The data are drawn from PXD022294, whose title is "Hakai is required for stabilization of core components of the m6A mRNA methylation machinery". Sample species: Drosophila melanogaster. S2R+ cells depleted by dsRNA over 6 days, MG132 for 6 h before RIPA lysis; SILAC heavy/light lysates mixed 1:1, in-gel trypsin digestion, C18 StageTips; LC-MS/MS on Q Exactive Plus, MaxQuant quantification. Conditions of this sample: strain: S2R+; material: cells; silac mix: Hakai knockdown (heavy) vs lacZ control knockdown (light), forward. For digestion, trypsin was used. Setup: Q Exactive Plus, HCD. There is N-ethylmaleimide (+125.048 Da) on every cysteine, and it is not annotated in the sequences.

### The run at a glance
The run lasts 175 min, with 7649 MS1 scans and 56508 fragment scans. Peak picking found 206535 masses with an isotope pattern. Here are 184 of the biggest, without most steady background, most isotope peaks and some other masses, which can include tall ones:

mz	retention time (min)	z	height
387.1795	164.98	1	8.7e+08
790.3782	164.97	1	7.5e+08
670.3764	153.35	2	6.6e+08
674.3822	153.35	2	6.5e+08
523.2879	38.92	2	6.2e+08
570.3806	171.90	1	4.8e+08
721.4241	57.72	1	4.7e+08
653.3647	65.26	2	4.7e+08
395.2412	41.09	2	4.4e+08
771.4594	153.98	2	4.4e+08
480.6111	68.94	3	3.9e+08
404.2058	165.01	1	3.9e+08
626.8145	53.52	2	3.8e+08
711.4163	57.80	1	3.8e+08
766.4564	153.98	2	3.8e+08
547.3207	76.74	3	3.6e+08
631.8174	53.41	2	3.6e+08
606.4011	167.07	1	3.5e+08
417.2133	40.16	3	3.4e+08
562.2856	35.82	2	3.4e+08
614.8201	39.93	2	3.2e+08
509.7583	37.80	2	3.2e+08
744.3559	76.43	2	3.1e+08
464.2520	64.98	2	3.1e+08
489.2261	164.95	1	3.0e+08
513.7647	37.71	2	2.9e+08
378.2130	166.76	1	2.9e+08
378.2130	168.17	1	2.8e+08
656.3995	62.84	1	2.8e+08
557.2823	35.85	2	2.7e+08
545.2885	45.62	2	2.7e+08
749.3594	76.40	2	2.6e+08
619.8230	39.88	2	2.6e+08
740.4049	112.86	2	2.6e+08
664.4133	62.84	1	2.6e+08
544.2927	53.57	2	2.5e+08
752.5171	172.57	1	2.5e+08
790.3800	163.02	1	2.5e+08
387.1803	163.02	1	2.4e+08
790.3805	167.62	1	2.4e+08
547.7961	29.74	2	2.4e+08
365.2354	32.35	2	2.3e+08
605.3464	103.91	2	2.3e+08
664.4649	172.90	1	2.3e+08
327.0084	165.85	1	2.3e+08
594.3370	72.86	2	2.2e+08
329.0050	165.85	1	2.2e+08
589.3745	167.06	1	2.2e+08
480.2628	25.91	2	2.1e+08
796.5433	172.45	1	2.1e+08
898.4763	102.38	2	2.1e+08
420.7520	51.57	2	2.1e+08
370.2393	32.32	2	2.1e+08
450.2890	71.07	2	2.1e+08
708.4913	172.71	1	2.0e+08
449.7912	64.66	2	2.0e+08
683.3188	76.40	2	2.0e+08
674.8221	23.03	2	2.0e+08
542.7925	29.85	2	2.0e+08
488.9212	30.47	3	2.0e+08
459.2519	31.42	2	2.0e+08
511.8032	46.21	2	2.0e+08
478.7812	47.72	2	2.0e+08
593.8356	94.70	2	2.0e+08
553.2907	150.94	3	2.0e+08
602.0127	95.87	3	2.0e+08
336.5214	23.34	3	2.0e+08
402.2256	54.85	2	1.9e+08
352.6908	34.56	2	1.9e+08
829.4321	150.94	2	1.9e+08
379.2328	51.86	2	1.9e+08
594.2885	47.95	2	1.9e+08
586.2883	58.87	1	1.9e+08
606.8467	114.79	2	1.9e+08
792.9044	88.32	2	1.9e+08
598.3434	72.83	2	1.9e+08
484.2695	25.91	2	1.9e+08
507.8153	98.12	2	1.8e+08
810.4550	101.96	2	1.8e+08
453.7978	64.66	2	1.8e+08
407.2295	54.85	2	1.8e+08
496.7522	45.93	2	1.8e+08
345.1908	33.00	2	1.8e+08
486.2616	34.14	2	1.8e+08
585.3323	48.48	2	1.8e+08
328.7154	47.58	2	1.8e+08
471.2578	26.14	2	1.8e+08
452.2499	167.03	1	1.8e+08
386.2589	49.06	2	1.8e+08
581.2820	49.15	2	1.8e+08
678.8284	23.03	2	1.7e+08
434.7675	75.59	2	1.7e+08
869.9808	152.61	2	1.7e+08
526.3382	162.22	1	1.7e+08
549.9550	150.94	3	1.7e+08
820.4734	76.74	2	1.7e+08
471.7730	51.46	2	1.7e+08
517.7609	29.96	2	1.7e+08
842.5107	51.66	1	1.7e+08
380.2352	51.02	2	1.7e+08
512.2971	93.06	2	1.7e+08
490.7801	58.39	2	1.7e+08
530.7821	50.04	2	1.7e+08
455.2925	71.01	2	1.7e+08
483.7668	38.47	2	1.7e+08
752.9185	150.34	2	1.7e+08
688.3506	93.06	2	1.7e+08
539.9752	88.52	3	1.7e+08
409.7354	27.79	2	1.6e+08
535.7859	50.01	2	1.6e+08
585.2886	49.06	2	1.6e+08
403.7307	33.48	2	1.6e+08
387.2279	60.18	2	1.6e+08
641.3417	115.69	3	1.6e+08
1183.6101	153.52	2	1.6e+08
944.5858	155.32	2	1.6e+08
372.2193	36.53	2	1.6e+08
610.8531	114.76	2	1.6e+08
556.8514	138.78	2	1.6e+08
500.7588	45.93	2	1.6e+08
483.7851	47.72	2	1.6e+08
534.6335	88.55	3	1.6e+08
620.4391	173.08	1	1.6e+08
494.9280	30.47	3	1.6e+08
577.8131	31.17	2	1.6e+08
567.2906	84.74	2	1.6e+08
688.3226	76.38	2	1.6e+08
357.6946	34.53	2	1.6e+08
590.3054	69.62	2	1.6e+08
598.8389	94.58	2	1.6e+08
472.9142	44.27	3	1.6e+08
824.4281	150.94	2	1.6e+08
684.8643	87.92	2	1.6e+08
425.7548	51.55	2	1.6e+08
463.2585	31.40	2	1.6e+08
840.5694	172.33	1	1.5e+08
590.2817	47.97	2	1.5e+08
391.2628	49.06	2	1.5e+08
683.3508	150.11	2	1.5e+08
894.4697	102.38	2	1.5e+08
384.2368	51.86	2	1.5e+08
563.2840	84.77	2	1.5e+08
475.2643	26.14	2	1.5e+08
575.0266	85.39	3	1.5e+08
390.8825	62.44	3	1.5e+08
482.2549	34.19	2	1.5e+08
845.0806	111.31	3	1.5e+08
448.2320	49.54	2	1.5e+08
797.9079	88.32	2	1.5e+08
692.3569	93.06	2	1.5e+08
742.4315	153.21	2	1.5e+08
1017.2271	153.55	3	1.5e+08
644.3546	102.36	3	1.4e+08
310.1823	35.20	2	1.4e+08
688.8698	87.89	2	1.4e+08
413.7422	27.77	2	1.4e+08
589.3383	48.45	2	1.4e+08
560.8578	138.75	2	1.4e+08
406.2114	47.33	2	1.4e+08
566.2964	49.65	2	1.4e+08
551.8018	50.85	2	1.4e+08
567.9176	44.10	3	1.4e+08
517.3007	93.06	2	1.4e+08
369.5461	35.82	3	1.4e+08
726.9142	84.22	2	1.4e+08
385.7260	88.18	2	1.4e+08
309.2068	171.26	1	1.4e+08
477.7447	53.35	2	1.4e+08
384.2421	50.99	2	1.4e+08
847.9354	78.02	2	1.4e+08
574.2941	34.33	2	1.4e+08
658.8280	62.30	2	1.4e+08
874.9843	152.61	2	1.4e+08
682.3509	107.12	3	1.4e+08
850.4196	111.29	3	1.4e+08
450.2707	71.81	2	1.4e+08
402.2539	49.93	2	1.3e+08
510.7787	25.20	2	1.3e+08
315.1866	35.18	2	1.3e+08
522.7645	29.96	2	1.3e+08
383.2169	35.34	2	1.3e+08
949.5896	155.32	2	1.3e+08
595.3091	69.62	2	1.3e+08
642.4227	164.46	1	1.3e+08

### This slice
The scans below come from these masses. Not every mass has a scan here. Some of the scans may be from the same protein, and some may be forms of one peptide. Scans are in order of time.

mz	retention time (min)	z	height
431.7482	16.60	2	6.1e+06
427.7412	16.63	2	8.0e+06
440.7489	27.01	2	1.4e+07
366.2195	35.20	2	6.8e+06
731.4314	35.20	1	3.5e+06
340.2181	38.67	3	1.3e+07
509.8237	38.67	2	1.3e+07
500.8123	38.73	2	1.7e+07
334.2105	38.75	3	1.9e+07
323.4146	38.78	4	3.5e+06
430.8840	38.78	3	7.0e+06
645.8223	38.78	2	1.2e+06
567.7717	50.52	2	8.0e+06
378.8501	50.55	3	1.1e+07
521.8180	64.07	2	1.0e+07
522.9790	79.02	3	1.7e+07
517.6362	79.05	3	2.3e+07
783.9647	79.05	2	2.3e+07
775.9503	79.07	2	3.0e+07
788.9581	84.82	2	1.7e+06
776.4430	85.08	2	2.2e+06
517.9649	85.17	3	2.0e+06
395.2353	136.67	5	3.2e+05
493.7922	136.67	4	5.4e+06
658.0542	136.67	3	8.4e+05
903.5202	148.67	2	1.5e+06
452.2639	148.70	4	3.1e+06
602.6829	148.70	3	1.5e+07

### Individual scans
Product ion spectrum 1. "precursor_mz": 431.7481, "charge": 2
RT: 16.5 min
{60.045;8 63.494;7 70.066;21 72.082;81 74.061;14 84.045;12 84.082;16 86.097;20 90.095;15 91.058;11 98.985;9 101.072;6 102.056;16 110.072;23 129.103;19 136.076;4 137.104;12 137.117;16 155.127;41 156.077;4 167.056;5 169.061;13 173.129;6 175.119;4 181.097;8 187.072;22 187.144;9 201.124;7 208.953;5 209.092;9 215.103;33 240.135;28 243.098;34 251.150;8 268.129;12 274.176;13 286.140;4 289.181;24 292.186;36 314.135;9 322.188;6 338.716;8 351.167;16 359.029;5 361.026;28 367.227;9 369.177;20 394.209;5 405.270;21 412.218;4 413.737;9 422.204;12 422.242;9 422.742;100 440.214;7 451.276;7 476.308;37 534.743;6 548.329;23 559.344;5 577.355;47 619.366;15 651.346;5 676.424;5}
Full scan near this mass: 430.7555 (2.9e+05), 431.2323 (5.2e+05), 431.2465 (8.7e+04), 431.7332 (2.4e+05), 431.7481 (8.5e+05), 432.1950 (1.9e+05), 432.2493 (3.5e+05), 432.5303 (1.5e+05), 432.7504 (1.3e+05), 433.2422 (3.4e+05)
Suggested sequence: EGVTAIHK(+8.01)
Chance of being right: 0.99
From: ATPase family AAA domain-containing protein 3A homolog (bor, Q9VEX6)
Ions assigned:
72.08	V immonium
74.06	T immonium
84.05	E-H2O immonium
86.10	L/I immonium
102.06	a1
110.07	H immonium
137.12	y1-H2O
155.13	y1
169.06	b2-H2O
173.13	internal VT-CO
187.07	b2
201.12	internal VT
251.15	internal IH
268.13	b3-H2O
274.18	y2-H2O
286.14	b3
289.18	y5++
292.19	y2
322.19	internal AIH
338.72	y6++
367.23	y7++
369.18	b4-H2O
405.27	y3
422.74	parent-H2O++
440.21	b5-H2O
476.31	y4
559.34	y5-H2O
577.36	y5
676.42	y6

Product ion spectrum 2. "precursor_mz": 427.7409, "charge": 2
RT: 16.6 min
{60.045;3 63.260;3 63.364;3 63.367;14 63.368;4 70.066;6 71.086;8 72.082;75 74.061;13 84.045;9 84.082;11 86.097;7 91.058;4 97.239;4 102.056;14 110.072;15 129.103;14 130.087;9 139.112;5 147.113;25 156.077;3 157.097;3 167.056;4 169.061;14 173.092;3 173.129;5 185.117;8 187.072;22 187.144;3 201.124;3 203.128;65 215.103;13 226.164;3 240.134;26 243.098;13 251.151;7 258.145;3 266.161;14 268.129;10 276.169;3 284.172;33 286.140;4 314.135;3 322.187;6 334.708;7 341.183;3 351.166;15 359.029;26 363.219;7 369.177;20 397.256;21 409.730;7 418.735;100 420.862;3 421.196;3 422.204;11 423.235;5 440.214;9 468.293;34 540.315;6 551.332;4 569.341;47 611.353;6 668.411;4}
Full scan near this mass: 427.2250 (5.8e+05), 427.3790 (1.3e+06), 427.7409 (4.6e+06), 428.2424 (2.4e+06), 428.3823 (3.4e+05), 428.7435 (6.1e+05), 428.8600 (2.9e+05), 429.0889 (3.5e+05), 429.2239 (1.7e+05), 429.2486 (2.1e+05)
Compared with scan 1, the neutral mass is about 8.01 Da lighter. The peaks in common include that scan's b2 and b3. Shifted by that mass: scan 1's y1 to 147.11, y2 to 284.17, y3 to 397.26, y4 to 468.29, y5 to 569.34.
Suggested sequence: EGVTAIHK
Chance of being right: 0.99
From: ATPase family AAA domain-containing protein 3A homolog (bor, Q9VEX6)
Ions assigned:
72.08	V immonium
74.06	T immonium
84.05	E-H2O immonium
84.08	K-NH3 immonium
86.10	L/I immonium
102.06	a1
110.07	H immonium
129.10	y1-H2O
130.09	y1-NH3
147.11	y1
157.10	internal GV
169.06	b2-H2O
173.09	internal TA
173.13	internal VT-CO
187.07	b2
201.12	internal VT
251.15	internal IH
258.15	a3
266.16	y2-H2O
268.13	b3-H2O
276.17	y5-H2O++
284.17	y2
286.14	b3
322.19	internal AIH
334.71	y6++
363.22	y7++
369.18	b4-H2O
397.26	y3
418.74	parent-H2O++
423.24	internal TAIH
440.21	b5-H2O
468.29	y4
551.33	y5-H2O
569.34	y5
668.41	y6

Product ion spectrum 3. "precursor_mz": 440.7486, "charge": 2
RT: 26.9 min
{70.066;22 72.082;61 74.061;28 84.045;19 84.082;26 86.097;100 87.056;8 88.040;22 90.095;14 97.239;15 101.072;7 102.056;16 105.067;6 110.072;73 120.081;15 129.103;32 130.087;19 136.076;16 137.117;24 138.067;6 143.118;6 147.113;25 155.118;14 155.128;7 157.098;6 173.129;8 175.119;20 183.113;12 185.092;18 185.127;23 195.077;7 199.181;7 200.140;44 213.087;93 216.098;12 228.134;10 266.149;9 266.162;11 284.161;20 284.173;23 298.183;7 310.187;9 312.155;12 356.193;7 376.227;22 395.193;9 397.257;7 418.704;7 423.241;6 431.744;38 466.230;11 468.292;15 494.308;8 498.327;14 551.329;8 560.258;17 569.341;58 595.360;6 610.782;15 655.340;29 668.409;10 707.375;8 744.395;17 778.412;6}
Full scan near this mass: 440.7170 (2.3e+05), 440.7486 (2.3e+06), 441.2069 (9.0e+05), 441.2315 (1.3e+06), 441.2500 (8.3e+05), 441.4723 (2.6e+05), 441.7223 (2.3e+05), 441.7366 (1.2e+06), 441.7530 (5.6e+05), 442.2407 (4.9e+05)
Relative to scan 2, this peptide measures about 26.02 Da heavier. The peaks in common include scan 2's y1, y2, y3, y4, y5 and y6. Shifted by that mass: scan 2's b2 to 213.09, b3 to 312.16.
Suggested sequence: (+26.02)-EGVTAIHK
Chance of being right: 0.60
From: ATPase family AAA domain-containing protein 3A homolog (bor, Q9VEX6), if the peptide is right
Ions assigned:
72.08	V immonium
74.06	T immonium
84.05	E-H2O immonium
84.08	K-NH3 immonium
86.10	L/I immonium
102.06	E immonium
110.07	H immonium
129.10	y1-H2O
130.09	y1-NH3
147.11	y1
157.10	internal GV
185.09	a2
185.13	internal AI
195.08	b2-H2O
213.09	b2
266.16	y2-H2O
284.16	a3
284.17	y2
312.16	b3
395.19	b4-H2O
397.26	y3
431.74	parent-H2O++
466.23	b5-H2O
468.29	y4
551.33	y5-H2O
569.34	y5
668.41	y6

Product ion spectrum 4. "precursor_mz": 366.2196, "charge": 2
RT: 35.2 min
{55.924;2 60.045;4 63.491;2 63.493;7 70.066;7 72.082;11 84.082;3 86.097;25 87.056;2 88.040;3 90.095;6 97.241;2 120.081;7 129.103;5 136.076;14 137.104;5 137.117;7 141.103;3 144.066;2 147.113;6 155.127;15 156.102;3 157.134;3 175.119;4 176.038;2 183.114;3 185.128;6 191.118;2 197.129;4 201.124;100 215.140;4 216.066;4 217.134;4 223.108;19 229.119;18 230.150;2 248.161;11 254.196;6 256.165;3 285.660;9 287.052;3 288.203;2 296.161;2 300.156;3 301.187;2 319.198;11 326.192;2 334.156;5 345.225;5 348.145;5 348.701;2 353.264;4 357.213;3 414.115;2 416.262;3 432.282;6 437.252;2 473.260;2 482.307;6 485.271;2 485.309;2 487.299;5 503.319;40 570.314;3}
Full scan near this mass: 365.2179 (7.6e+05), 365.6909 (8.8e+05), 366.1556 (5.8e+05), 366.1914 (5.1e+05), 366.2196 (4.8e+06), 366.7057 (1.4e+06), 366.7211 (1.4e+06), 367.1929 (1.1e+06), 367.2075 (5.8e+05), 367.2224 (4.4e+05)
Suggested sequence: DIAIATK
Chance of being right: 0.90
From: ATPase family AAA domain-containing protein 3A homolog (bor, Q9VEX6)
Ions assigned:
84.08	K-NH3 immonium
86.10	L/I immonium
88.04	a1
129.10	y1-H2O
147.11	y1
157.13	internal IA-CO
185.13	internal IA
201.12	a2
229.12	b2
230.15	y2-H2O
248.16	y2
256.17	internal AIA
300.16	b3
301.19	y3-H2O
319.20	y3
357.21	parent-H2O++
432.28	y4
485.31	y5-H2O
503.32	y5

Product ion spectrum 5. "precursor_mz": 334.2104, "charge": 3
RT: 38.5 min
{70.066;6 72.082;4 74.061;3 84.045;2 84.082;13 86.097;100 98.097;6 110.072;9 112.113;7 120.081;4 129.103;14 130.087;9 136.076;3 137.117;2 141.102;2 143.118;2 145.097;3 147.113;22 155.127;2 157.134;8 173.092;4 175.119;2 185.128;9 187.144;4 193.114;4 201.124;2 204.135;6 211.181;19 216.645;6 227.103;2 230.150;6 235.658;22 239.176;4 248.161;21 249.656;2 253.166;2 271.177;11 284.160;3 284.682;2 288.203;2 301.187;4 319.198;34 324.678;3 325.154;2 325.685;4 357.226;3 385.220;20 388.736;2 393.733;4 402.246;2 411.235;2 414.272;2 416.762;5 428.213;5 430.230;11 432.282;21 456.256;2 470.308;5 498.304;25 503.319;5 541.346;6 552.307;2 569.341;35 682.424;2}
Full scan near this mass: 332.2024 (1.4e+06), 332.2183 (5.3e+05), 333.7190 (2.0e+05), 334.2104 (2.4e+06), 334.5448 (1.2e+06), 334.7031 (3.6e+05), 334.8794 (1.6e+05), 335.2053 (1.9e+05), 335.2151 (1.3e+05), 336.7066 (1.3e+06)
Compared with scan 4, this peptide measures about 269.18 Da heavier. Shared peaks include that scan's y1, y2, y3, y4 and y5. Shifted by that mass: that scan's b2 to 498.30 (b4 here), b3 to 569.34 (b5 here).
Suggested sequence: LRDIAIATK
Chance of being right: 0.99
From: ATPase family AAA domain-containing protein 3A homolog (bor, Q9VEX6)
Ions assigned:
74.06	y1++
84.08	K-NH3 immonium
86.10	L/I immonium
129.10	y1-H2O
130.09	y1-NH3
145.10	internal AT-CO
147.11	y1
157.13	internal IA-CO
173.09	internal AT
185.13	internal IA
193.11	b3++
216.65	y4++
230.15	y2-H2O
248.16	y2
249.66	b4++
253.17	b2-NH3
301.19	y3-H2O
319.20	y3
357.23	a3
385.22	b3
414.27	y4-H2O
432.28	y4
456.26	internal RDIA
470.31	a4
498.30	b4
503.32	y5
541.35	a5
569.34	b5
682.42	b6

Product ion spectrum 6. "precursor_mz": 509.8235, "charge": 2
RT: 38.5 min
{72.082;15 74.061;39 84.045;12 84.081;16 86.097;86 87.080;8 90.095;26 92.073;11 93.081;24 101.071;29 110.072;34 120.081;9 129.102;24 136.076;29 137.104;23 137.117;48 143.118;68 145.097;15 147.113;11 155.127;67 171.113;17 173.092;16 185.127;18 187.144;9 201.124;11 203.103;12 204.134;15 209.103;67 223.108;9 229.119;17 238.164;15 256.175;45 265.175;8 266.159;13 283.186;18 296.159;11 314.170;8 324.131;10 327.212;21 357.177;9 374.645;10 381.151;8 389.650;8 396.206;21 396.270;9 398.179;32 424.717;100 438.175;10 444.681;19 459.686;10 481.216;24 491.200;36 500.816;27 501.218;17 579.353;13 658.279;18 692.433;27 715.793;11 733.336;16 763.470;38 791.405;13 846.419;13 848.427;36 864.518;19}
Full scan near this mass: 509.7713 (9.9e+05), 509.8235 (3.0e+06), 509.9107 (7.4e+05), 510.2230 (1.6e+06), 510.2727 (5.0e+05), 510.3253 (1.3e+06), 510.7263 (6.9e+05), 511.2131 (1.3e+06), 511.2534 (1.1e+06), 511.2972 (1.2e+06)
Suggested sequence: LR(+10.01)DIAIATK(+8.01)
Chance of being right: 0.98
From: ATPase family AAA domain-containing protein 3A homolog (bor, Q9VEX6)
Ions assigned:
74.06	T immonium
86.10	L/I immonium
137.12	y1-H2O
155.13	y1
238.16	y2-H2O
256.18	y2
327.21	y3
500.82	parent-H2O++
579.35	b5
692.43	b6
763.47	b7
864.52	b8

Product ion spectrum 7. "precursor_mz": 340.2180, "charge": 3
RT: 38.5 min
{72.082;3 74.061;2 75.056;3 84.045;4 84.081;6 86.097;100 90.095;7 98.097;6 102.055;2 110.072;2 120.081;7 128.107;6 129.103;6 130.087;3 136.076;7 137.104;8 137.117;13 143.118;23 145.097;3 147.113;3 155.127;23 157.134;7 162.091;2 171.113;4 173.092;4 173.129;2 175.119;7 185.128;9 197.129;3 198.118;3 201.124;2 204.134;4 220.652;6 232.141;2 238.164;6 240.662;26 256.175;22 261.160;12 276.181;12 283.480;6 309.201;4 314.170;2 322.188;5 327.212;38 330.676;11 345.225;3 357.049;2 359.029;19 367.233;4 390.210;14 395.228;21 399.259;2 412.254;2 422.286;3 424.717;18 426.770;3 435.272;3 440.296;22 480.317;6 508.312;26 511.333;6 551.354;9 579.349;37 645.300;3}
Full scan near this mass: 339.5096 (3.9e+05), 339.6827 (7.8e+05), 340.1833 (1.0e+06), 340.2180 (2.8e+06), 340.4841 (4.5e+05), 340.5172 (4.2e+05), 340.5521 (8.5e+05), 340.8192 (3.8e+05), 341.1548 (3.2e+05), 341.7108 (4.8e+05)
The same neutral mass as scan 6, at another charge and at about the same time. Shared peaks include that scan's b5, y1, y2 and y3.
Suggested sequence: LR(+10.01)DIAIATK(+8.01)
Chance of being right: 0.99
From: ATPase family AAA domain-containing protein 3A homolog (bor, Q9VEX6)
Ions assigned:
74.06	T immonium
86.10	L/I immonium
137.12	y1-H2O
145.10	internal AT-CO
155.13	y1
157.13	internal IA-CO
173.09	internal AT
185.13	internal IA
198.12	b3++
220.65	y4++
238.16	y2-H2O
256.18	y2
309.20	y3-H2O
327.21	y3
367.23	a3
395.23	b3
422.29	y4-H2O
440.30	y4
480.32	a4
508.31	b4
511.33	y5
551.35	a5
579.35	b5

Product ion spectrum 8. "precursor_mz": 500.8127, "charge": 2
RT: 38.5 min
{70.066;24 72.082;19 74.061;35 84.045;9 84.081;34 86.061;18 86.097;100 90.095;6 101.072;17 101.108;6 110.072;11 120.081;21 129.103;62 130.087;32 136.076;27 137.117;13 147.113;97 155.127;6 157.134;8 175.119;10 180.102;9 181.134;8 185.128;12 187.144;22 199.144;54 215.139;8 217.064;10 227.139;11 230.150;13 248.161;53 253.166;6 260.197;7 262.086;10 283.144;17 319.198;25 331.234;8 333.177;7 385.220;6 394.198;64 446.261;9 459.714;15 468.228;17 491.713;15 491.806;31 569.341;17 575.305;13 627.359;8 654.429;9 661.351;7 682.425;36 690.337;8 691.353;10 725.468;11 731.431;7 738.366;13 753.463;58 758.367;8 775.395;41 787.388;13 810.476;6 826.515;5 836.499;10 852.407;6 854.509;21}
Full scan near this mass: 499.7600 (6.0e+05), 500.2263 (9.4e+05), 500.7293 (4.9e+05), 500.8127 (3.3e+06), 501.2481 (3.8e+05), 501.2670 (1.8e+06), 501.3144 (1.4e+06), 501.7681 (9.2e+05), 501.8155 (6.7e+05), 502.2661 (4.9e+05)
The same neutral mass as scan 5, in a different charge state and at about the same time. Recurring here: that scan's b3, b5, b6, y1, y2 and y3.
Suggested sequence: LRDIAIATK
Chance of being right: 0.99
From: ATPase family AAA domain-containing protein 3A homolog (bor, Q9VEX6)
Ions assigned:
74.06	T immonium
84.08	K-NH3 immonium
86.10	L/I immonium
101.11	K immonium
129.10	y1-H2O
130.09	y1-NH3
147.11	y1
230.15	y2-H2O
248.16	y2
253.17	b2-NH3
319.20	y3
385.22	b3
491.81	parent-H2O++
569.34	b5
654.43	a6
682.43	b6
725.47	a7
731.43	y7
753.46	b7
826.52	a8
836.50	b8-H2O
854.51	b8
Probable co-eluting peptide: M(+15.99)NYEDAIK (2+, m/z 500.23): y2 260.20, b2 262.09, y3 331.23, y4 446.26, y5 575.31, y6 738.37, y7 852.41

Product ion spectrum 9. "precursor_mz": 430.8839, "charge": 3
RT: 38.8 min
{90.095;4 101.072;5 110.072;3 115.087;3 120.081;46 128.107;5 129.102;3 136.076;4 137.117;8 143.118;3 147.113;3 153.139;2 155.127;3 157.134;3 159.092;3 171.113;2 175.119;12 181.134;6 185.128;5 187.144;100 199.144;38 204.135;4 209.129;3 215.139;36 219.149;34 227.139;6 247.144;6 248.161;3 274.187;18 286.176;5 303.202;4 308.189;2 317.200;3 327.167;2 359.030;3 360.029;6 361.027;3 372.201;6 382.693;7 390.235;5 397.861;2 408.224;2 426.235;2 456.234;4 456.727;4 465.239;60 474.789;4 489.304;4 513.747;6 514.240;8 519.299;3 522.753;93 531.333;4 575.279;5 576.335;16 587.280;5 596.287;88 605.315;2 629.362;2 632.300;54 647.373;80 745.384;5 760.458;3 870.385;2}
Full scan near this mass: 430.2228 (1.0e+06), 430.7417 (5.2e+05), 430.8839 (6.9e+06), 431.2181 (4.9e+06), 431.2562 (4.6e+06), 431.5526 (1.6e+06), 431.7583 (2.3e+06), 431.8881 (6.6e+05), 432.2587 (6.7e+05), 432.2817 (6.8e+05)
Suggested sequence: VFDWSHTSRR
Chance of being right: 0.99
From: ATPase family AAA domain-containing protein 3A homolog (bor, Q9VEX6)
Ions assigned:
110.07	H immonium
120.08	F immonium
159.09	W immonium
175.12	y1
219.15	a2
247.14	b2
372.20	y6++
397.86	y9+++
456.23	y7-H2O++
456.73	y7-NH3++
465.24	y7++
513.75	y8-H2O++
514.24	y8-NH3++
519.30	y4
522.75	y8++
587.28	y9-H2O++
596.29	y9++
Probable co-eluting peptide: TLASVSVGK (2+, m/z 431.26): y1 147.11, y2 204.14, b2 215.14, b3 286.18, y3 303.20, y4 390.24, y5 489.30, y6 576.34, y7 647.37, y8 760.46

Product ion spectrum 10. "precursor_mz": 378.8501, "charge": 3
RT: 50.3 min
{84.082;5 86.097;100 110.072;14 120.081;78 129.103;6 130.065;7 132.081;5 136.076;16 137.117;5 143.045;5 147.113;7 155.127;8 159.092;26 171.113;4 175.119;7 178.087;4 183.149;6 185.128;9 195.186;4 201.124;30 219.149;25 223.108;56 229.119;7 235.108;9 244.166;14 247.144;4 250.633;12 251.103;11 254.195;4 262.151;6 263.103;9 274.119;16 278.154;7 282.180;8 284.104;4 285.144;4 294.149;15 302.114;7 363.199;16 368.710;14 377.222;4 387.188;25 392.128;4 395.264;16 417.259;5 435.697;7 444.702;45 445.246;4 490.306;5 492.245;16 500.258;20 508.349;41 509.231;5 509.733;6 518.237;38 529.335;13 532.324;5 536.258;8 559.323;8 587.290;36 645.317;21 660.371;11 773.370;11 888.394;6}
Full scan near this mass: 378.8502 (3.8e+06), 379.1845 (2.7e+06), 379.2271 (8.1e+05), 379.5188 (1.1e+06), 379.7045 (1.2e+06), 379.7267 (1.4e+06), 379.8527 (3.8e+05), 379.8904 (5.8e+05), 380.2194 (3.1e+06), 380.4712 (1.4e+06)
Relative to scan 9, this peptide measures about 156.10 Da lighter. Recurring here: that scan's b2 and y1. Shifted by that mass, divided by the ion's charge: scan 9's y4 to 363.20 (y3 here), y6++ to 294.15 (y5++ here), y7++ to 387.19 (y6++ here), y8++ to 444.70 (y7++ here), y9++ to 518.24 (y8++ here).
Suggested sequence: VFDWSHTSR
Chance of being right: 0.99
From: ATPase family AAA domain-containing protein 3A homolog (bor, Q9VEX6)
Ions assigned:
110.07	H immonium
120.08	F immonium
159.09	W immonium
175.12	y1
219.15	a2
235.11	internal FD-CO
247.14	b2
250.63	y4++
262.15	y2
263.10	internal FD
274.12	internal WS
285.14	y5-H2O++
294.15	y5++
302.11	internal DW
363.20	y3
387.19	y6++
435.70	y7-H2O++
444.70	y7++
500.26	y4
509.23	y8-H2O++
509.73	y8-H2O++ isotope
518.24	y8++
587.29	y5
773.37	y6
888.39	y7

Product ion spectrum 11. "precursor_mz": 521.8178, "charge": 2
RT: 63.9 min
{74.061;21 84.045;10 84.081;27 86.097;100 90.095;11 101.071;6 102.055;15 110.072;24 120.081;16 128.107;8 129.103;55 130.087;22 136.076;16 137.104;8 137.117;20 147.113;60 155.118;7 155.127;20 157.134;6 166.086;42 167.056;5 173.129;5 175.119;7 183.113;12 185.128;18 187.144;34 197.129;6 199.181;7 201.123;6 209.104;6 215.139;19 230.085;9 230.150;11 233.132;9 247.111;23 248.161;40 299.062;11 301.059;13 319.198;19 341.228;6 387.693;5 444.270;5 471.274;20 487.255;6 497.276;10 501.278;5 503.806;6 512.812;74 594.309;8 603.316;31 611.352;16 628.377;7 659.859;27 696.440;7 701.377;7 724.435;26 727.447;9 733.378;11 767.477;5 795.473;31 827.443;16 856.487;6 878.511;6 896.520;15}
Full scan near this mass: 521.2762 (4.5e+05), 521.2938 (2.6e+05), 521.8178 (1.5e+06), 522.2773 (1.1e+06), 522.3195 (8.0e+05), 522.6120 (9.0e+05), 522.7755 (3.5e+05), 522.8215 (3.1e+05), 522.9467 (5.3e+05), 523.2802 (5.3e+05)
Relative to scan 8, the neutral mass is about 42.01 Da heavier. The peaks in common include that scan's y1, y2 and y3. Moved by the same mass: scan 8's b5 to 611.35, b6 to 724.44, b7 to 795.47, b8 to 896.52.
Suggested sequence: (+42.01)-LRDIAIATK
Chance of being right: 0.70
From: ATPase family AAA domain-containing protein 3A homolog (bor, Q9VEX6), if the peptide is right
Ions assigned:
74.06	T immonium
84.08	K-NH3 immonium
86.10	L/I immonium
128.11	a1
129.10	y1-H2O
130.09	y1-NH3
147.11	y1
230.15	y2-H2O
248.16	y2
319.20	y3
444.27	y8++
512.81	parent-H2O++
611.35	b5
696.44	a6
724.44	b6
767.48	a7
795.47	b7
878.51	b8-H2O
896.52	b8

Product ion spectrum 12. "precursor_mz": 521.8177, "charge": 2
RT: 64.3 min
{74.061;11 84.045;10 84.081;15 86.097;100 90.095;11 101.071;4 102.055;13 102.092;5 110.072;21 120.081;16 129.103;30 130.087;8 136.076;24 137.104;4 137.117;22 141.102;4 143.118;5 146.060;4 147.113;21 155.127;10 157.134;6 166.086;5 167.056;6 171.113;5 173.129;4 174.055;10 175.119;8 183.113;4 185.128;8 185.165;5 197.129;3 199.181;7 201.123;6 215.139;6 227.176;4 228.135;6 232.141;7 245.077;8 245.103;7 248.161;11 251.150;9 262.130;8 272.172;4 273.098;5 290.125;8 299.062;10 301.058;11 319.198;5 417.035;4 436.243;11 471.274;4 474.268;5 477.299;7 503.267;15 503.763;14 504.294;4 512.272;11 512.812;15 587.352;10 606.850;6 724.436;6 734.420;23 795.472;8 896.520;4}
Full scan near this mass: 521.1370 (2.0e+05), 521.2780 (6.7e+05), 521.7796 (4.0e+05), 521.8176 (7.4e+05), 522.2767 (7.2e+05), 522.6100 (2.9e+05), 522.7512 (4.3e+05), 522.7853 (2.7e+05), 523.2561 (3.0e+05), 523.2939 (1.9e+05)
Suggested sequence: no peptide assigned

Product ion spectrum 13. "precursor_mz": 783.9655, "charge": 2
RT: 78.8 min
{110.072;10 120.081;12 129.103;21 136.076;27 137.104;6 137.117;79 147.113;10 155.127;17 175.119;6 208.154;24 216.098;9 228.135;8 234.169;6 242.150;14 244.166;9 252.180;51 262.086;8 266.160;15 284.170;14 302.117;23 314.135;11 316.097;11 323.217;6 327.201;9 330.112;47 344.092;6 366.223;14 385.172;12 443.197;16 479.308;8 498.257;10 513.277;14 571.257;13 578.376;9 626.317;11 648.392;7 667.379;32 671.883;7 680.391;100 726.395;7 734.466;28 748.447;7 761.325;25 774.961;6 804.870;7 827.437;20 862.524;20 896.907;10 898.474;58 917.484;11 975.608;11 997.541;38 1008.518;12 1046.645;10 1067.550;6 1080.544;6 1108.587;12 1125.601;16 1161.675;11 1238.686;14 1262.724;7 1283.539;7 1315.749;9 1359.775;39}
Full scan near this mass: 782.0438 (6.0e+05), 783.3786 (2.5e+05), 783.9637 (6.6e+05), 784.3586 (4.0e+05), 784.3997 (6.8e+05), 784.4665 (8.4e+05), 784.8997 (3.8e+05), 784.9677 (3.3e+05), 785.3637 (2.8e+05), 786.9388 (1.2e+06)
Suggested sequence: AK(+8.01)PTDALQGVVLNPK(+8.01)
Chance of being right: 0.99
From: ATPase family AAA domain-containing protein 3A homolog (bor, Q9VEX6)
Ions assigned:
137.12	y1-H2O
155.13	y1
208.15	b2
234.17	y2-H2O
252.18	y2
314.14	internal PTD
327.20	internal VLN
366.22	y3
385.17	internal PTDA
479.31	y4
498.26	internal PTDAL
578.38	y5
626.32	internal PTDALQ
671.88	y13-NH3++
680.39	y13++
734.47	y7
748.45	y14++
774.96	parent-H2O++
862.52	y8
975.61	y9
1046.65	y10
1161.68	y11
1262.72	y12
1315.75	b13
1359.78	y13

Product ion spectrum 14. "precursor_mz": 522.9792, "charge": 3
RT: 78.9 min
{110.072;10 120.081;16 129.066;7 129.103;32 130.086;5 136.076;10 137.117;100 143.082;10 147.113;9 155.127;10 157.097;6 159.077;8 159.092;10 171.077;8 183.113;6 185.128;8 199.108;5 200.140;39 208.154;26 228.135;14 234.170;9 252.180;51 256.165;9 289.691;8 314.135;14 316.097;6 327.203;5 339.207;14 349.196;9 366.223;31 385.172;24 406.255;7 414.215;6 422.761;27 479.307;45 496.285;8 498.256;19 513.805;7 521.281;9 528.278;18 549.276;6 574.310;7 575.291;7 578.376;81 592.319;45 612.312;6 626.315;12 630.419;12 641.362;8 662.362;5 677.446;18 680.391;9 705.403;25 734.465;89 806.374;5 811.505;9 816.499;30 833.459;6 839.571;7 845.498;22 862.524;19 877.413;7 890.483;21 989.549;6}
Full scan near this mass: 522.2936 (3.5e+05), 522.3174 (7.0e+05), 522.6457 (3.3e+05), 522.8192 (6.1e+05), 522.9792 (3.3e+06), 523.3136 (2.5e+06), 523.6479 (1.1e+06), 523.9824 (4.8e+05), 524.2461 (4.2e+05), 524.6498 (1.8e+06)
Same neutral mass as scan 13, at another charge and at about the same time. Recurring here: that scan's y1, y2, y3, y4, y5, y7, y8 and y13++.
Suggested sequence: AK(+8.01)PTDALQGVVLNPK(+8.01)
Chance of being right: 0.99
From: ATPase family AAA domain-containing protein 3A homolog (bor, Q9VEX6)
Ions assigned:
129.10	internal GV-CO
137.12	y1-H2O
155.13	y1
157.10	internal GV
185.13	internal AL
199.11	internal PT
200.14	internal LN-CO
208.15	b2
228.14	internal LN
234.17	y2-H2O
252.18	y2
256.17	internal GVV
289.69	y5++
314.14	internal PTD
327.20	internal VLN
349.20	y3-NH3
366.22	y3
385.17	internal PTDA
406.26	b4
479.31	y4
498.26	internal PTDAL
521.28	b5
574.31	b6-H2O
575.29	b6-NH3
578.38	y5
592.32	b6
626.32	internal PTDALQ
677.45	y6
680.39	y13++
705.40	b7
734.47	y7
833.46	b8
845.50	y8-NH3
862.52	y8
890.48	b9
989.55	b10

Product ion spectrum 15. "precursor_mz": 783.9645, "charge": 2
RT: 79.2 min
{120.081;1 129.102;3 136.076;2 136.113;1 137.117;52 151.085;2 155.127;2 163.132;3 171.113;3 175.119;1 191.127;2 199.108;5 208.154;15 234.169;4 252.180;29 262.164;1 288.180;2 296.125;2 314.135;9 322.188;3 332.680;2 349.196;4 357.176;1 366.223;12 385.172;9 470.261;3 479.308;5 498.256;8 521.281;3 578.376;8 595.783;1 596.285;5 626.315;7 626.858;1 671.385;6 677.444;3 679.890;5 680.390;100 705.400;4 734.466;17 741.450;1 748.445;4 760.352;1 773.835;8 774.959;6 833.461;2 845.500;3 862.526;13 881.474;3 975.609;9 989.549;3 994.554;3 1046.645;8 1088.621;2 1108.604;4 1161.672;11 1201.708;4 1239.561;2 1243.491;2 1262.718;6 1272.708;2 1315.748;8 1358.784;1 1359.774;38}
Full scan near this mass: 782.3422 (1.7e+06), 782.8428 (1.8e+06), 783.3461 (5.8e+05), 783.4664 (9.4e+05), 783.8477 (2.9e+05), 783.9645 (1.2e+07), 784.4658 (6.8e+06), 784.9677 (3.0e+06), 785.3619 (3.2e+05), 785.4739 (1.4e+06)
Same neutral mass as scan 14, in a different charge state and at about the same time. The peaks in common include scan 14's y2, y3, y4, y5, y6, y7, y8 and y13++.
Suggested sequence: AK(+8.01)PTDALQGVVLNPK(+8.01)
Chance of being right: 0.99
From: ATPase family AAA domain-containing protein 3A homolog (bor, Q9VEX6)
Ions assigned:
137.12	y1-H2O
155.13	y1
171.11	internal PT-CO
191.13	b2-NH3
199.11	internal PT
208.15	b2
234.17	y2-H2O
252.18	y2
288.18	b3-NH3
296.13	internal PTD-H2O
314.14	internal PTD
349.20	y3-NH3
366.22	y3
385.17	internal PTDA
479.31	y4
498.26	internal PTDAL
521.28	b5
578.38	y5
626.32	internal PTDALQ
671.39	y13-H2O++
677.44	y6
680.39	y13++
705.40	b7
734.47	y7
748.45	y14++
774.96	parent-H2O++
833.46	b8
845.50	y8-NH3
862.53	y8
975.61	y9
989.55	b10
1046.65	y10
1088.62	b11
1161.67	y11
1201.71	b12
1262.72	y12
1315.75	b13
1359.77	y13

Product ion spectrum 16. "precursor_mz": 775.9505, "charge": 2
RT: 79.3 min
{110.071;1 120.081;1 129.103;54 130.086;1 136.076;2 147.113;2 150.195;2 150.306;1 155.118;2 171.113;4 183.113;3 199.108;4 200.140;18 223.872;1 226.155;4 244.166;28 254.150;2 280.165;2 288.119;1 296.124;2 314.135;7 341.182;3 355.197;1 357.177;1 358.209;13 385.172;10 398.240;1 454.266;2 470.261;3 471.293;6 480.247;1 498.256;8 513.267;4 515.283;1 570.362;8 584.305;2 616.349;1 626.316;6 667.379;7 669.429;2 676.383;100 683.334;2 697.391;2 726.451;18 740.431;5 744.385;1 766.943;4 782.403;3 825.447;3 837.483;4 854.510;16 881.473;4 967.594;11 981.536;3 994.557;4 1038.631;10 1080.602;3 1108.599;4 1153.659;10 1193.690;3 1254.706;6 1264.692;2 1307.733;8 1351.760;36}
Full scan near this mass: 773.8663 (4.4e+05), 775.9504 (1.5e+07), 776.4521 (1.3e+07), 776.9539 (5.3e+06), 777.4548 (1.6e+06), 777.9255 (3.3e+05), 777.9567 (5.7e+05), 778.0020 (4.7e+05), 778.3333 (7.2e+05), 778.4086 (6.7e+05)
Suggested sequence: AKPTDALQGVVLNPK
Chance of being right: 0.99
From: ATPase family AAA domain-containing protein 3A homolog (bor, Q9VEX6)
Ions assigned:
129.10	y1-H2O
130.09	y1-NH3
147.11	y1
171.11	internal PT-CO
183.11	b2-NH3
199.11	internal PT
200.14	b2
226.16	y2-H2O
244.17	y2
280.17	b3-NH3
288.12	internal TDA
296.12	internal PTD-H2O
314.14	internal PTD
341.18	y3-NH3
358.21	y3
385.17	internal PTDA
398.24	b4
454.27	y4-NH3
471.29	y4
498.26	internal PTDAL
513.27	b5
570.36	y5
584.31	b6
626.32	internal PTDALQ
667.38	y13-H2O++
669.43	y6
676.38	y13++
697.39	b7
726.45	y7
740.43	y14++
766.94	parent-H2O++
825.45	b8
837.48	y8-NH3
854.51	y8
967.59	y9
981.54	b10
1038.63	y10
1080.60	b11
1153.66	y11
1193.69	b12
1254.71	y12
1307.73	b13
1351.76	y13

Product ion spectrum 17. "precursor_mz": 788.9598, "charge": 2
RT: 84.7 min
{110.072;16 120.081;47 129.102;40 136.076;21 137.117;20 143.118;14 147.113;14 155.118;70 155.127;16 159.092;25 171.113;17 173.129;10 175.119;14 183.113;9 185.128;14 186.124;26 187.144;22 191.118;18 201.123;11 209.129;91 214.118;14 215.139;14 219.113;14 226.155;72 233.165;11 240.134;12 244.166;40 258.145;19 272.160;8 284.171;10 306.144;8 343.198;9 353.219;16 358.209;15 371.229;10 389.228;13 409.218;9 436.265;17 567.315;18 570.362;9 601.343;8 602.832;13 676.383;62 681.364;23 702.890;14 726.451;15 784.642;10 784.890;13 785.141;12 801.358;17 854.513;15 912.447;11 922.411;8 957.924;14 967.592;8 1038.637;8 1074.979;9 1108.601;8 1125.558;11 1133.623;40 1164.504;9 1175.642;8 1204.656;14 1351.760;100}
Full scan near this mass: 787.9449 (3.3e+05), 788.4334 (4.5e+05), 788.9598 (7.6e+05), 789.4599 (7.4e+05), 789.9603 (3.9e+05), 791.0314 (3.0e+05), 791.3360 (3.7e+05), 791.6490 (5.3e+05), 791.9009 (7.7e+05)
Relative to scan 16, this peptide measures about 26.02 Da heavier. Shared peaks include scan 16's y3, y5, y7, y8, y9, y10, y13 and y13++. Moved by the same mass: scan 16's b2 to 226.16.
Suggested sequence: (+26.02)-AKPTDALQGVVLNPK
Chance of being right: 0.70
From: ATPase family AAA domain-containing protein 3A homolog (bor, Q9VEX6), if the peptide is right
Ions assigned:
129.10	y1-H2O
147.11	y1
209.13	b2-NH3
226.16	b2
244.17	y2
358.21	y3
570.36	y5
676.38	y13++
726.45	y7
854.51	y8
967.59	y9
1038.64	y10
1351.76	y13

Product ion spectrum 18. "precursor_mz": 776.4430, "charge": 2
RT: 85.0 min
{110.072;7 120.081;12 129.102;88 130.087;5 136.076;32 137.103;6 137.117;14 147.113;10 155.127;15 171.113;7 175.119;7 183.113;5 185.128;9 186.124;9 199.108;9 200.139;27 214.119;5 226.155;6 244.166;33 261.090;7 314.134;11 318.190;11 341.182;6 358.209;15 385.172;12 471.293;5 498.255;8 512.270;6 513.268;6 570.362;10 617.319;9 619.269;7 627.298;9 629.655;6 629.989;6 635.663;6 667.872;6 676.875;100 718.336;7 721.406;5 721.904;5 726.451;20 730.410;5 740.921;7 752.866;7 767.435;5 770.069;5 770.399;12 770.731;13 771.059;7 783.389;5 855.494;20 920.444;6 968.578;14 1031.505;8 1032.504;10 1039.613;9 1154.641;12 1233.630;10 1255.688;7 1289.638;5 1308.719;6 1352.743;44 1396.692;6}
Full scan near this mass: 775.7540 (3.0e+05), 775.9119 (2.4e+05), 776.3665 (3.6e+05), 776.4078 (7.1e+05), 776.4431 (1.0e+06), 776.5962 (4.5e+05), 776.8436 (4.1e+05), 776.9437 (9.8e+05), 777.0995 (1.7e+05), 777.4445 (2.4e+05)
Against scan 16, this peptide measures about 0.98 Da heavier. Recurring here: scan 16's b2, b5, y1, y2, y3, y4, y5 and y7. Shifted by that mass: scan 16's b13 to 1308.72, y8 to 855.49, y9 to 968.58, y10 to 1039.61, y11 to 1154.64.
Suggested sequence: AKPTDALQ(+0.98)GVVLNPK
Chance of being right: 0.99
From: ATPase family AAA domain-containing protein 3A homolog (bor, Q9VEX6)
Ions assigned:
129.10	y1-H2O
130.09	y1-NH3
147.11	y1
171.11	internal PT-CO
183.11	b2-NH3
185.13	internal AL
199.11	internal PT
200.14	b2
226.16	y2-H2O
244.17	y2
314.13	internal PTD
341.18	y3-NH3
358.21	y3
385.17	internal PTDA
471.29	y4
498.26	internal PTDAL
513.27	b5
570.36	y5
627.30	internal PTDALQ(+0.98)
667.87	y13-H2O++
676.88	y13++
726.45	y7
740.92	y14++
767.44	parent-H2O++
855.49	y8
968.58	y9
1039.61	y10
1154.64	y11
1255.69	y12
1308.72	b13
1352.74	y13

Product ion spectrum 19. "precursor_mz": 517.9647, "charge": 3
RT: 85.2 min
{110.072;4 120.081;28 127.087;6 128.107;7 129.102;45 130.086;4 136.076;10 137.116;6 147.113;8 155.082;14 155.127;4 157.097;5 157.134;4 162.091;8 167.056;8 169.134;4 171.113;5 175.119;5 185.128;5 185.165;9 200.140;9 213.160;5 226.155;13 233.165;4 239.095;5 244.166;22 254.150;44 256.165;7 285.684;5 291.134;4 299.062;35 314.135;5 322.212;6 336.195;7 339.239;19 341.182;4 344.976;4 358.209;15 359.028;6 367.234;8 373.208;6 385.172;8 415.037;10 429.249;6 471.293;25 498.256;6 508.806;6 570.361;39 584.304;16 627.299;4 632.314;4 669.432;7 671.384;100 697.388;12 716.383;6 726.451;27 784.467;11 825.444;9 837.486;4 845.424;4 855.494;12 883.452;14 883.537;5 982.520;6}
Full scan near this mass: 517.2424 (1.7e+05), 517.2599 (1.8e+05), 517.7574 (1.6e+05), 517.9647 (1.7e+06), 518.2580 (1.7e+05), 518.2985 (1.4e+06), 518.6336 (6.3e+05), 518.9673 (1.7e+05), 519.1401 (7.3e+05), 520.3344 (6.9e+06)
The same neutral mass as scan 18, at another charge and at about the same time. The peaks in common include scan 18's b2, y1, y2, y3, y4, y5, y7 and y8.
Suggested sequence: AKPTDALQ(+0.98)GVVLNPK
Chance of being right: 0.99
From: ATPase family AAA domain-containing protein 3A homolog (bor, Q9VEX6)
Ions assigned:
129.10	y1-H2O
130.09	y1-NH3
147.11	y1
200.14	b2
226.16	y2-H2O
244.17	y2
256.17	internal GVV
285.68	y5++
314.14	internal PTD
341.18	y3-NH3
358.21	y3
385.17	internal PTDA
471.29	y4
498.26	internal PTDAL
570.36	y5
584.30	b6
627.30	internal PTDALQ(+0.98)
669.43	y6
697.39	b7
726.45	y7
855.49	y8
883.45	b9
982.52	b10

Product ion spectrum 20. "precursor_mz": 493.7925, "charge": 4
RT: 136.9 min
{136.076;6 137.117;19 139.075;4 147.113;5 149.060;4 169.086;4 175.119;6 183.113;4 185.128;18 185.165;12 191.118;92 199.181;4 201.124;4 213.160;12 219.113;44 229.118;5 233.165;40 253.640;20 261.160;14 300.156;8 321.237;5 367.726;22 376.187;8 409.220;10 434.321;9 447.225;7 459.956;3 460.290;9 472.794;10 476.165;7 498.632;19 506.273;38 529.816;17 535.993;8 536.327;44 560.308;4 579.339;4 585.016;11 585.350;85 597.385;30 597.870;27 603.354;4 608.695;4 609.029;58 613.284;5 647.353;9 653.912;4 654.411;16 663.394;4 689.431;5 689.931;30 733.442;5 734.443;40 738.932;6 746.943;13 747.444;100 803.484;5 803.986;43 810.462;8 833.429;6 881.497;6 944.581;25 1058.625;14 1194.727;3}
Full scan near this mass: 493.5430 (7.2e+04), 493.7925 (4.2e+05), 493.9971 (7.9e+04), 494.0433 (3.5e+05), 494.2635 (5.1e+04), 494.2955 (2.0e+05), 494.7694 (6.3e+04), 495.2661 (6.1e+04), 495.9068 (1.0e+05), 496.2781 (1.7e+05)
Suggested sequence: FAFLDALK(+8.01)NPLHYLK(+8.01)R(+10.01)
Chance of being right: 0.99
From: ATPase family AAA domain-containing protein 3A homolog (bor, Q9VEX6)
Ions assigned:
136.08	Y immonium
185.13	y1
191.12	a2
201.12	internal LD-CO
219.11	b2
229.12	internal LD
233.17	internal FL-CO
261.16	internal FL
300.16	internal LDA
321.24	y2
367.73	y5++
376.19	internal FLD
434.32	y3
447.23	internal AFLD
460.29	y11+++
472.79	y7++
498.63	y12+++
506.27	b9-NH3++
529.82	y8++
536.33	y13+++
585.35	y14+++
597.39	y4
597.87	y9++
609.03	y15+++
654.41	y10++
689.93	y11++
734.44	y5
738.93	y12-NH3++
747.44	y12++
803.99	y13++
944.58	y7
1058.63	y8
1194.73	y9

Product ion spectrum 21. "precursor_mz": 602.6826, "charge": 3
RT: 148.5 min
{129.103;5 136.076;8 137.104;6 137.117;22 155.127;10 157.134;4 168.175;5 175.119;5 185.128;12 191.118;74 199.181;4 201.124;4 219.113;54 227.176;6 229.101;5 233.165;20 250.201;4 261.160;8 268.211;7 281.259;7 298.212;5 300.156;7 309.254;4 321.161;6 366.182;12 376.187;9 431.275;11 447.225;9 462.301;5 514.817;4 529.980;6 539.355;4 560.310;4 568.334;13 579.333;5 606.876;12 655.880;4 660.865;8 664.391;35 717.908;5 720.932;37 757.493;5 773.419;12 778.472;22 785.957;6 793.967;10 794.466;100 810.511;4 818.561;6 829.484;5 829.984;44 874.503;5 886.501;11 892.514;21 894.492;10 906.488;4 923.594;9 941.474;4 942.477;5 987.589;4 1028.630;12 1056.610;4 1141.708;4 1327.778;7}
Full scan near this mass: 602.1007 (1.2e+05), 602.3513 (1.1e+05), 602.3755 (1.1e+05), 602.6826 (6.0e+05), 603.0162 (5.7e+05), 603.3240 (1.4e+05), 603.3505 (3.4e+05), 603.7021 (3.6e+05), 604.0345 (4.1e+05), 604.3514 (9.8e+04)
Compared with scan 20, the neutral mass is about 166.11 Da lighter. Recurring here: scan 20's b2. Shifted by that mass: scan 20's y2 to 155.13 (y1 here), y3 to 268.21 (y2 here), y4 to 431.28 (y3 here), y5 to 568.33 (y4 here), y7 to 778.47 (y6 here).
Suggested sequence: FAFLDALK(+8.01)NPLHYLK(+8.01)
Chance of being right: 0.99
From: ATPase family AAA domain-containing protein 3A homolog (bor, Q9VEX6)
Ions assigned:
136.08	Y immonium
137.12	y1-H2O
155.13	y1
157.13	internal AL-CO
185.13	internal AL
191.12	a2
219.11	b2
233.17	internal FL-CO
250.20	y2-H2O
261.16	internal FL
268.21	y2
300.16	internal LDA
366.18	b3
376.19	internal FLD
431.28	y3
447.23	internal AFLD
514.82	y8++
529.98	y13+++
568.33	y4
606.88	y10++
655.88	y11-NH3++
664.39	y11++
720.93	y12++
778.47	y6
785.96	y13-NH3++
794.47	y13++
829.98	y14++
892.51	y7
1028.63	y8
1141.71	y9
1327.78	y11

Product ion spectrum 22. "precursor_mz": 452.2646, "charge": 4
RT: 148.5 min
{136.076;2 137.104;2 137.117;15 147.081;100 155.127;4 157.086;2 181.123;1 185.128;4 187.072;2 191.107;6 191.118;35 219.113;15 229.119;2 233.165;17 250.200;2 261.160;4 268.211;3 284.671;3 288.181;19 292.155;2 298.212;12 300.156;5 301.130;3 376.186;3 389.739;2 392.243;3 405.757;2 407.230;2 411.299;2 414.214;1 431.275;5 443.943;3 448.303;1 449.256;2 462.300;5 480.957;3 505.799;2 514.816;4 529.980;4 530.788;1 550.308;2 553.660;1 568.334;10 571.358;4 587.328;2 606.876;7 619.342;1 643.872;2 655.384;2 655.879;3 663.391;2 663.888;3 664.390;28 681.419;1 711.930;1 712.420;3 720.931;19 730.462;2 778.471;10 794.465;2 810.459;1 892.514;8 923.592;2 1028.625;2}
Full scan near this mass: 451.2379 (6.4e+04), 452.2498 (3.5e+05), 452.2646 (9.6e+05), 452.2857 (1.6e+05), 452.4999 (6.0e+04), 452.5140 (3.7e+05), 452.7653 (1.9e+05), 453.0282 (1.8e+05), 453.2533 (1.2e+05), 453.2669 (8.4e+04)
The same neutral mass as scan 21, in a different charge state and at about the same time. Recurring here: scan 21's y7, y8, y8++, y10++, y11++, y12++, y13++ and y13+++.
Suggested sequence: FAFLDALK(+8.01)NPLHYLK(+8.01)
Chance of being right: 0.99
From: ATPase family AAA domain-containing protein 3A homolog (bor, Q9VEX6)
Ions assigned:
136.08	Y immonium
137.12	y1-H2O
155.13	y1
185.13	internal AL
187.07	internal DA
191.12	a2
219.11	b2
229.12	internal LD
233.17	internal FL-CO
250.20	y2-H2O
261.16	internal FL
268.21	y2
284.67	y4++
300.16	internal LDA
301.13	internal HY
376.19	internal FLD
389.74	y6++
414.21	internal LHY
431.28	y3
449.26	b8-NH3++
480.96	y12+++
514.82	y8++
529.98	y13+++
553.66	y14+++
568.33	y4
571.36	y9++
606.88	y10++
655.38	y11-H2O++
655.88	y11-NH3++
664.39	y11++
681.42	y5
711.93	y12-H2O++
712.42	y12-NH3++
720.93	y12++
778.47	y6
794.47	y13++
892.51	y7
1028.63	y8

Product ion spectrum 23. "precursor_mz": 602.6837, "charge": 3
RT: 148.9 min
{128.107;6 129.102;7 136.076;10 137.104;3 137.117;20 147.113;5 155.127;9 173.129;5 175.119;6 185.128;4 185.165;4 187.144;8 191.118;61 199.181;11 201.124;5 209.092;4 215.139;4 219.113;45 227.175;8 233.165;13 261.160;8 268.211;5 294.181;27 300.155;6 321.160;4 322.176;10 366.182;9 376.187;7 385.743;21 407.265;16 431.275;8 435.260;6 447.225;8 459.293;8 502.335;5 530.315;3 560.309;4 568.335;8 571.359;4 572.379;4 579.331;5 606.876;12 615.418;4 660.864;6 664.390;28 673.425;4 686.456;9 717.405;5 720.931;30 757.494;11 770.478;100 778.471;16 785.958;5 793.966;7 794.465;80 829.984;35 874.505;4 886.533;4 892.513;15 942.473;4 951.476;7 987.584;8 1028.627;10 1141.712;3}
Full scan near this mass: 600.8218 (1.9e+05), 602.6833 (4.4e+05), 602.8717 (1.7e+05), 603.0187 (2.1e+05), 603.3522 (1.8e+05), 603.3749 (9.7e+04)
The same neutral mass as scan 22, in a different charge state and at about the same time. Shared peaks include scan 22's y6, y7, y8, y9++, y10++, y11++, y12++ and y13++.
Suggested sequence: FAFLDALK(+8.01)NPLHYLK(+8.01)
Chance of being right: 0.99
From: ATPase family AAA domain-containing protein 3A homolog (bor, Q9VEX6)
Ions assigned:
136.08	Y immonium
137.12	y1-H2O
155.13	y1
185.13	internal AL
191.12	a2
219.11	b2
233.17	internal FL-CO
261.16	internal FL
268.21	y2
300.16	internal LDA
366.18	b3
376.19	internal FLD
431.28	y3
447.23	internal AFLD
568.34	y4
571.36	y9++
606.88	y10++
664.39	y11++
720.93	y12++
778.47	y6
785.96	y13-NH3++
794.47	y13++
829.98	y14++
892.51	y7
1028.63	y8
1141.71	y9

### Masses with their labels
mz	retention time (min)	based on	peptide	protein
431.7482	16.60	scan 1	EGVTAIHK(+8.01)	bor
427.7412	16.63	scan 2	EGVTAIHK	bor
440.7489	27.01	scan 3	(+26.02)-EGVTAIHK (uncertain)	bor, if the peptide is right
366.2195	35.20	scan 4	DIAIATK	bor
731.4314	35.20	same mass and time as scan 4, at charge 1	DIAIATK	bor
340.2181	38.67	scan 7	LR(+10.01)DIAIATK(+8.01)	bor
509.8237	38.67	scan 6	LR(+10.01)DIAIATK(+8.01)	bor
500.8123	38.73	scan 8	LRDIAIATK	bor
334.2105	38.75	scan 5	LRDIAIATK	bor
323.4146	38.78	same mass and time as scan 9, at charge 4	VFDWSHTSRR	bor
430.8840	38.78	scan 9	VFDWSHTSRR	bor
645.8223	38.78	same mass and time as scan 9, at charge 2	VFDWSHTSRR	bor
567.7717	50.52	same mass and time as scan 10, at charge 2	VFDWSHTSR	bor
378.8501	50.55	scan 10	VFDWSHTSR	bor
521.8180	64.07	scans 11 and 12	(+42.01)-LRDIAIATK (uncertain)	bor, if the peptide is right
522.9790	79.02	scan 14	AK(+8.01)PTDALQGVVLNPK(+8.01)	bor
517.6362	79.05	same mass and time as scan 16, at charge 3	AKPTDALQGVVLNPK	bor
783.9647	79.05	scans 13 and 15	AK(+8.01)PTDALQGVVLNPK(+8.01)	bor
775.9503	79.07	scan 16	AKPTDALQGVVLNPK	bor
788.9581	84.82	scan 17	(+26.02)-AKPTDALQGVVLNPK (uncertain)	bor, if the peptide is right
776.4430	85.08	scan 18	AKPTDALQ(+0.98)GVVLNPK	bor
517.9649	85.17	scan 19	AKPTDALQ(+0.98)GVVLNPK	bor
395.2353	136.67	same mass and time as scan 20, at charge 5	FAFLDALK(+8.01)NPLHYLK(+8.01)R(+10.01)	bor
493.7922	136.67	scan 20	FAFLDALK(+8.01)NPLHYLK(+8.01)R(+10.01)	bor
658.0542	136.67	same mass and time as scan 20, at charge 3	FAFLDALK(+8.01)NPLHYLK(+8.01)R(+10.01)	bor
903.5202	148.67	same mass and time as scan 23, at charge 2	FAFLDALK(+8.01)NPLHYLK(+8.01)	bor
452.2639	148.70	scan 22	FAFLDALK(+8.01)NPLHYLK(+8.01)	bor
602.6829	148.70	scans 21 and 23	FAFLDALK(+8.01)NPLHYLK(+8.01)	bor

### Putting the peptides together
- Scans 1, 2, 4, 5, 6, 7, 8, 9, 10, 13, 14, 15, 16, 18, 19, 20, 21, 22 and 23: 8 peptides of ATPase family AAA domain-containing protein 3A homolog (bor, Q9VEX6). These scans cover residues 297-312, 315-329, 334-342 and 393-410 of its 604 residues. Scans 3, 11 and 17 may belong here too.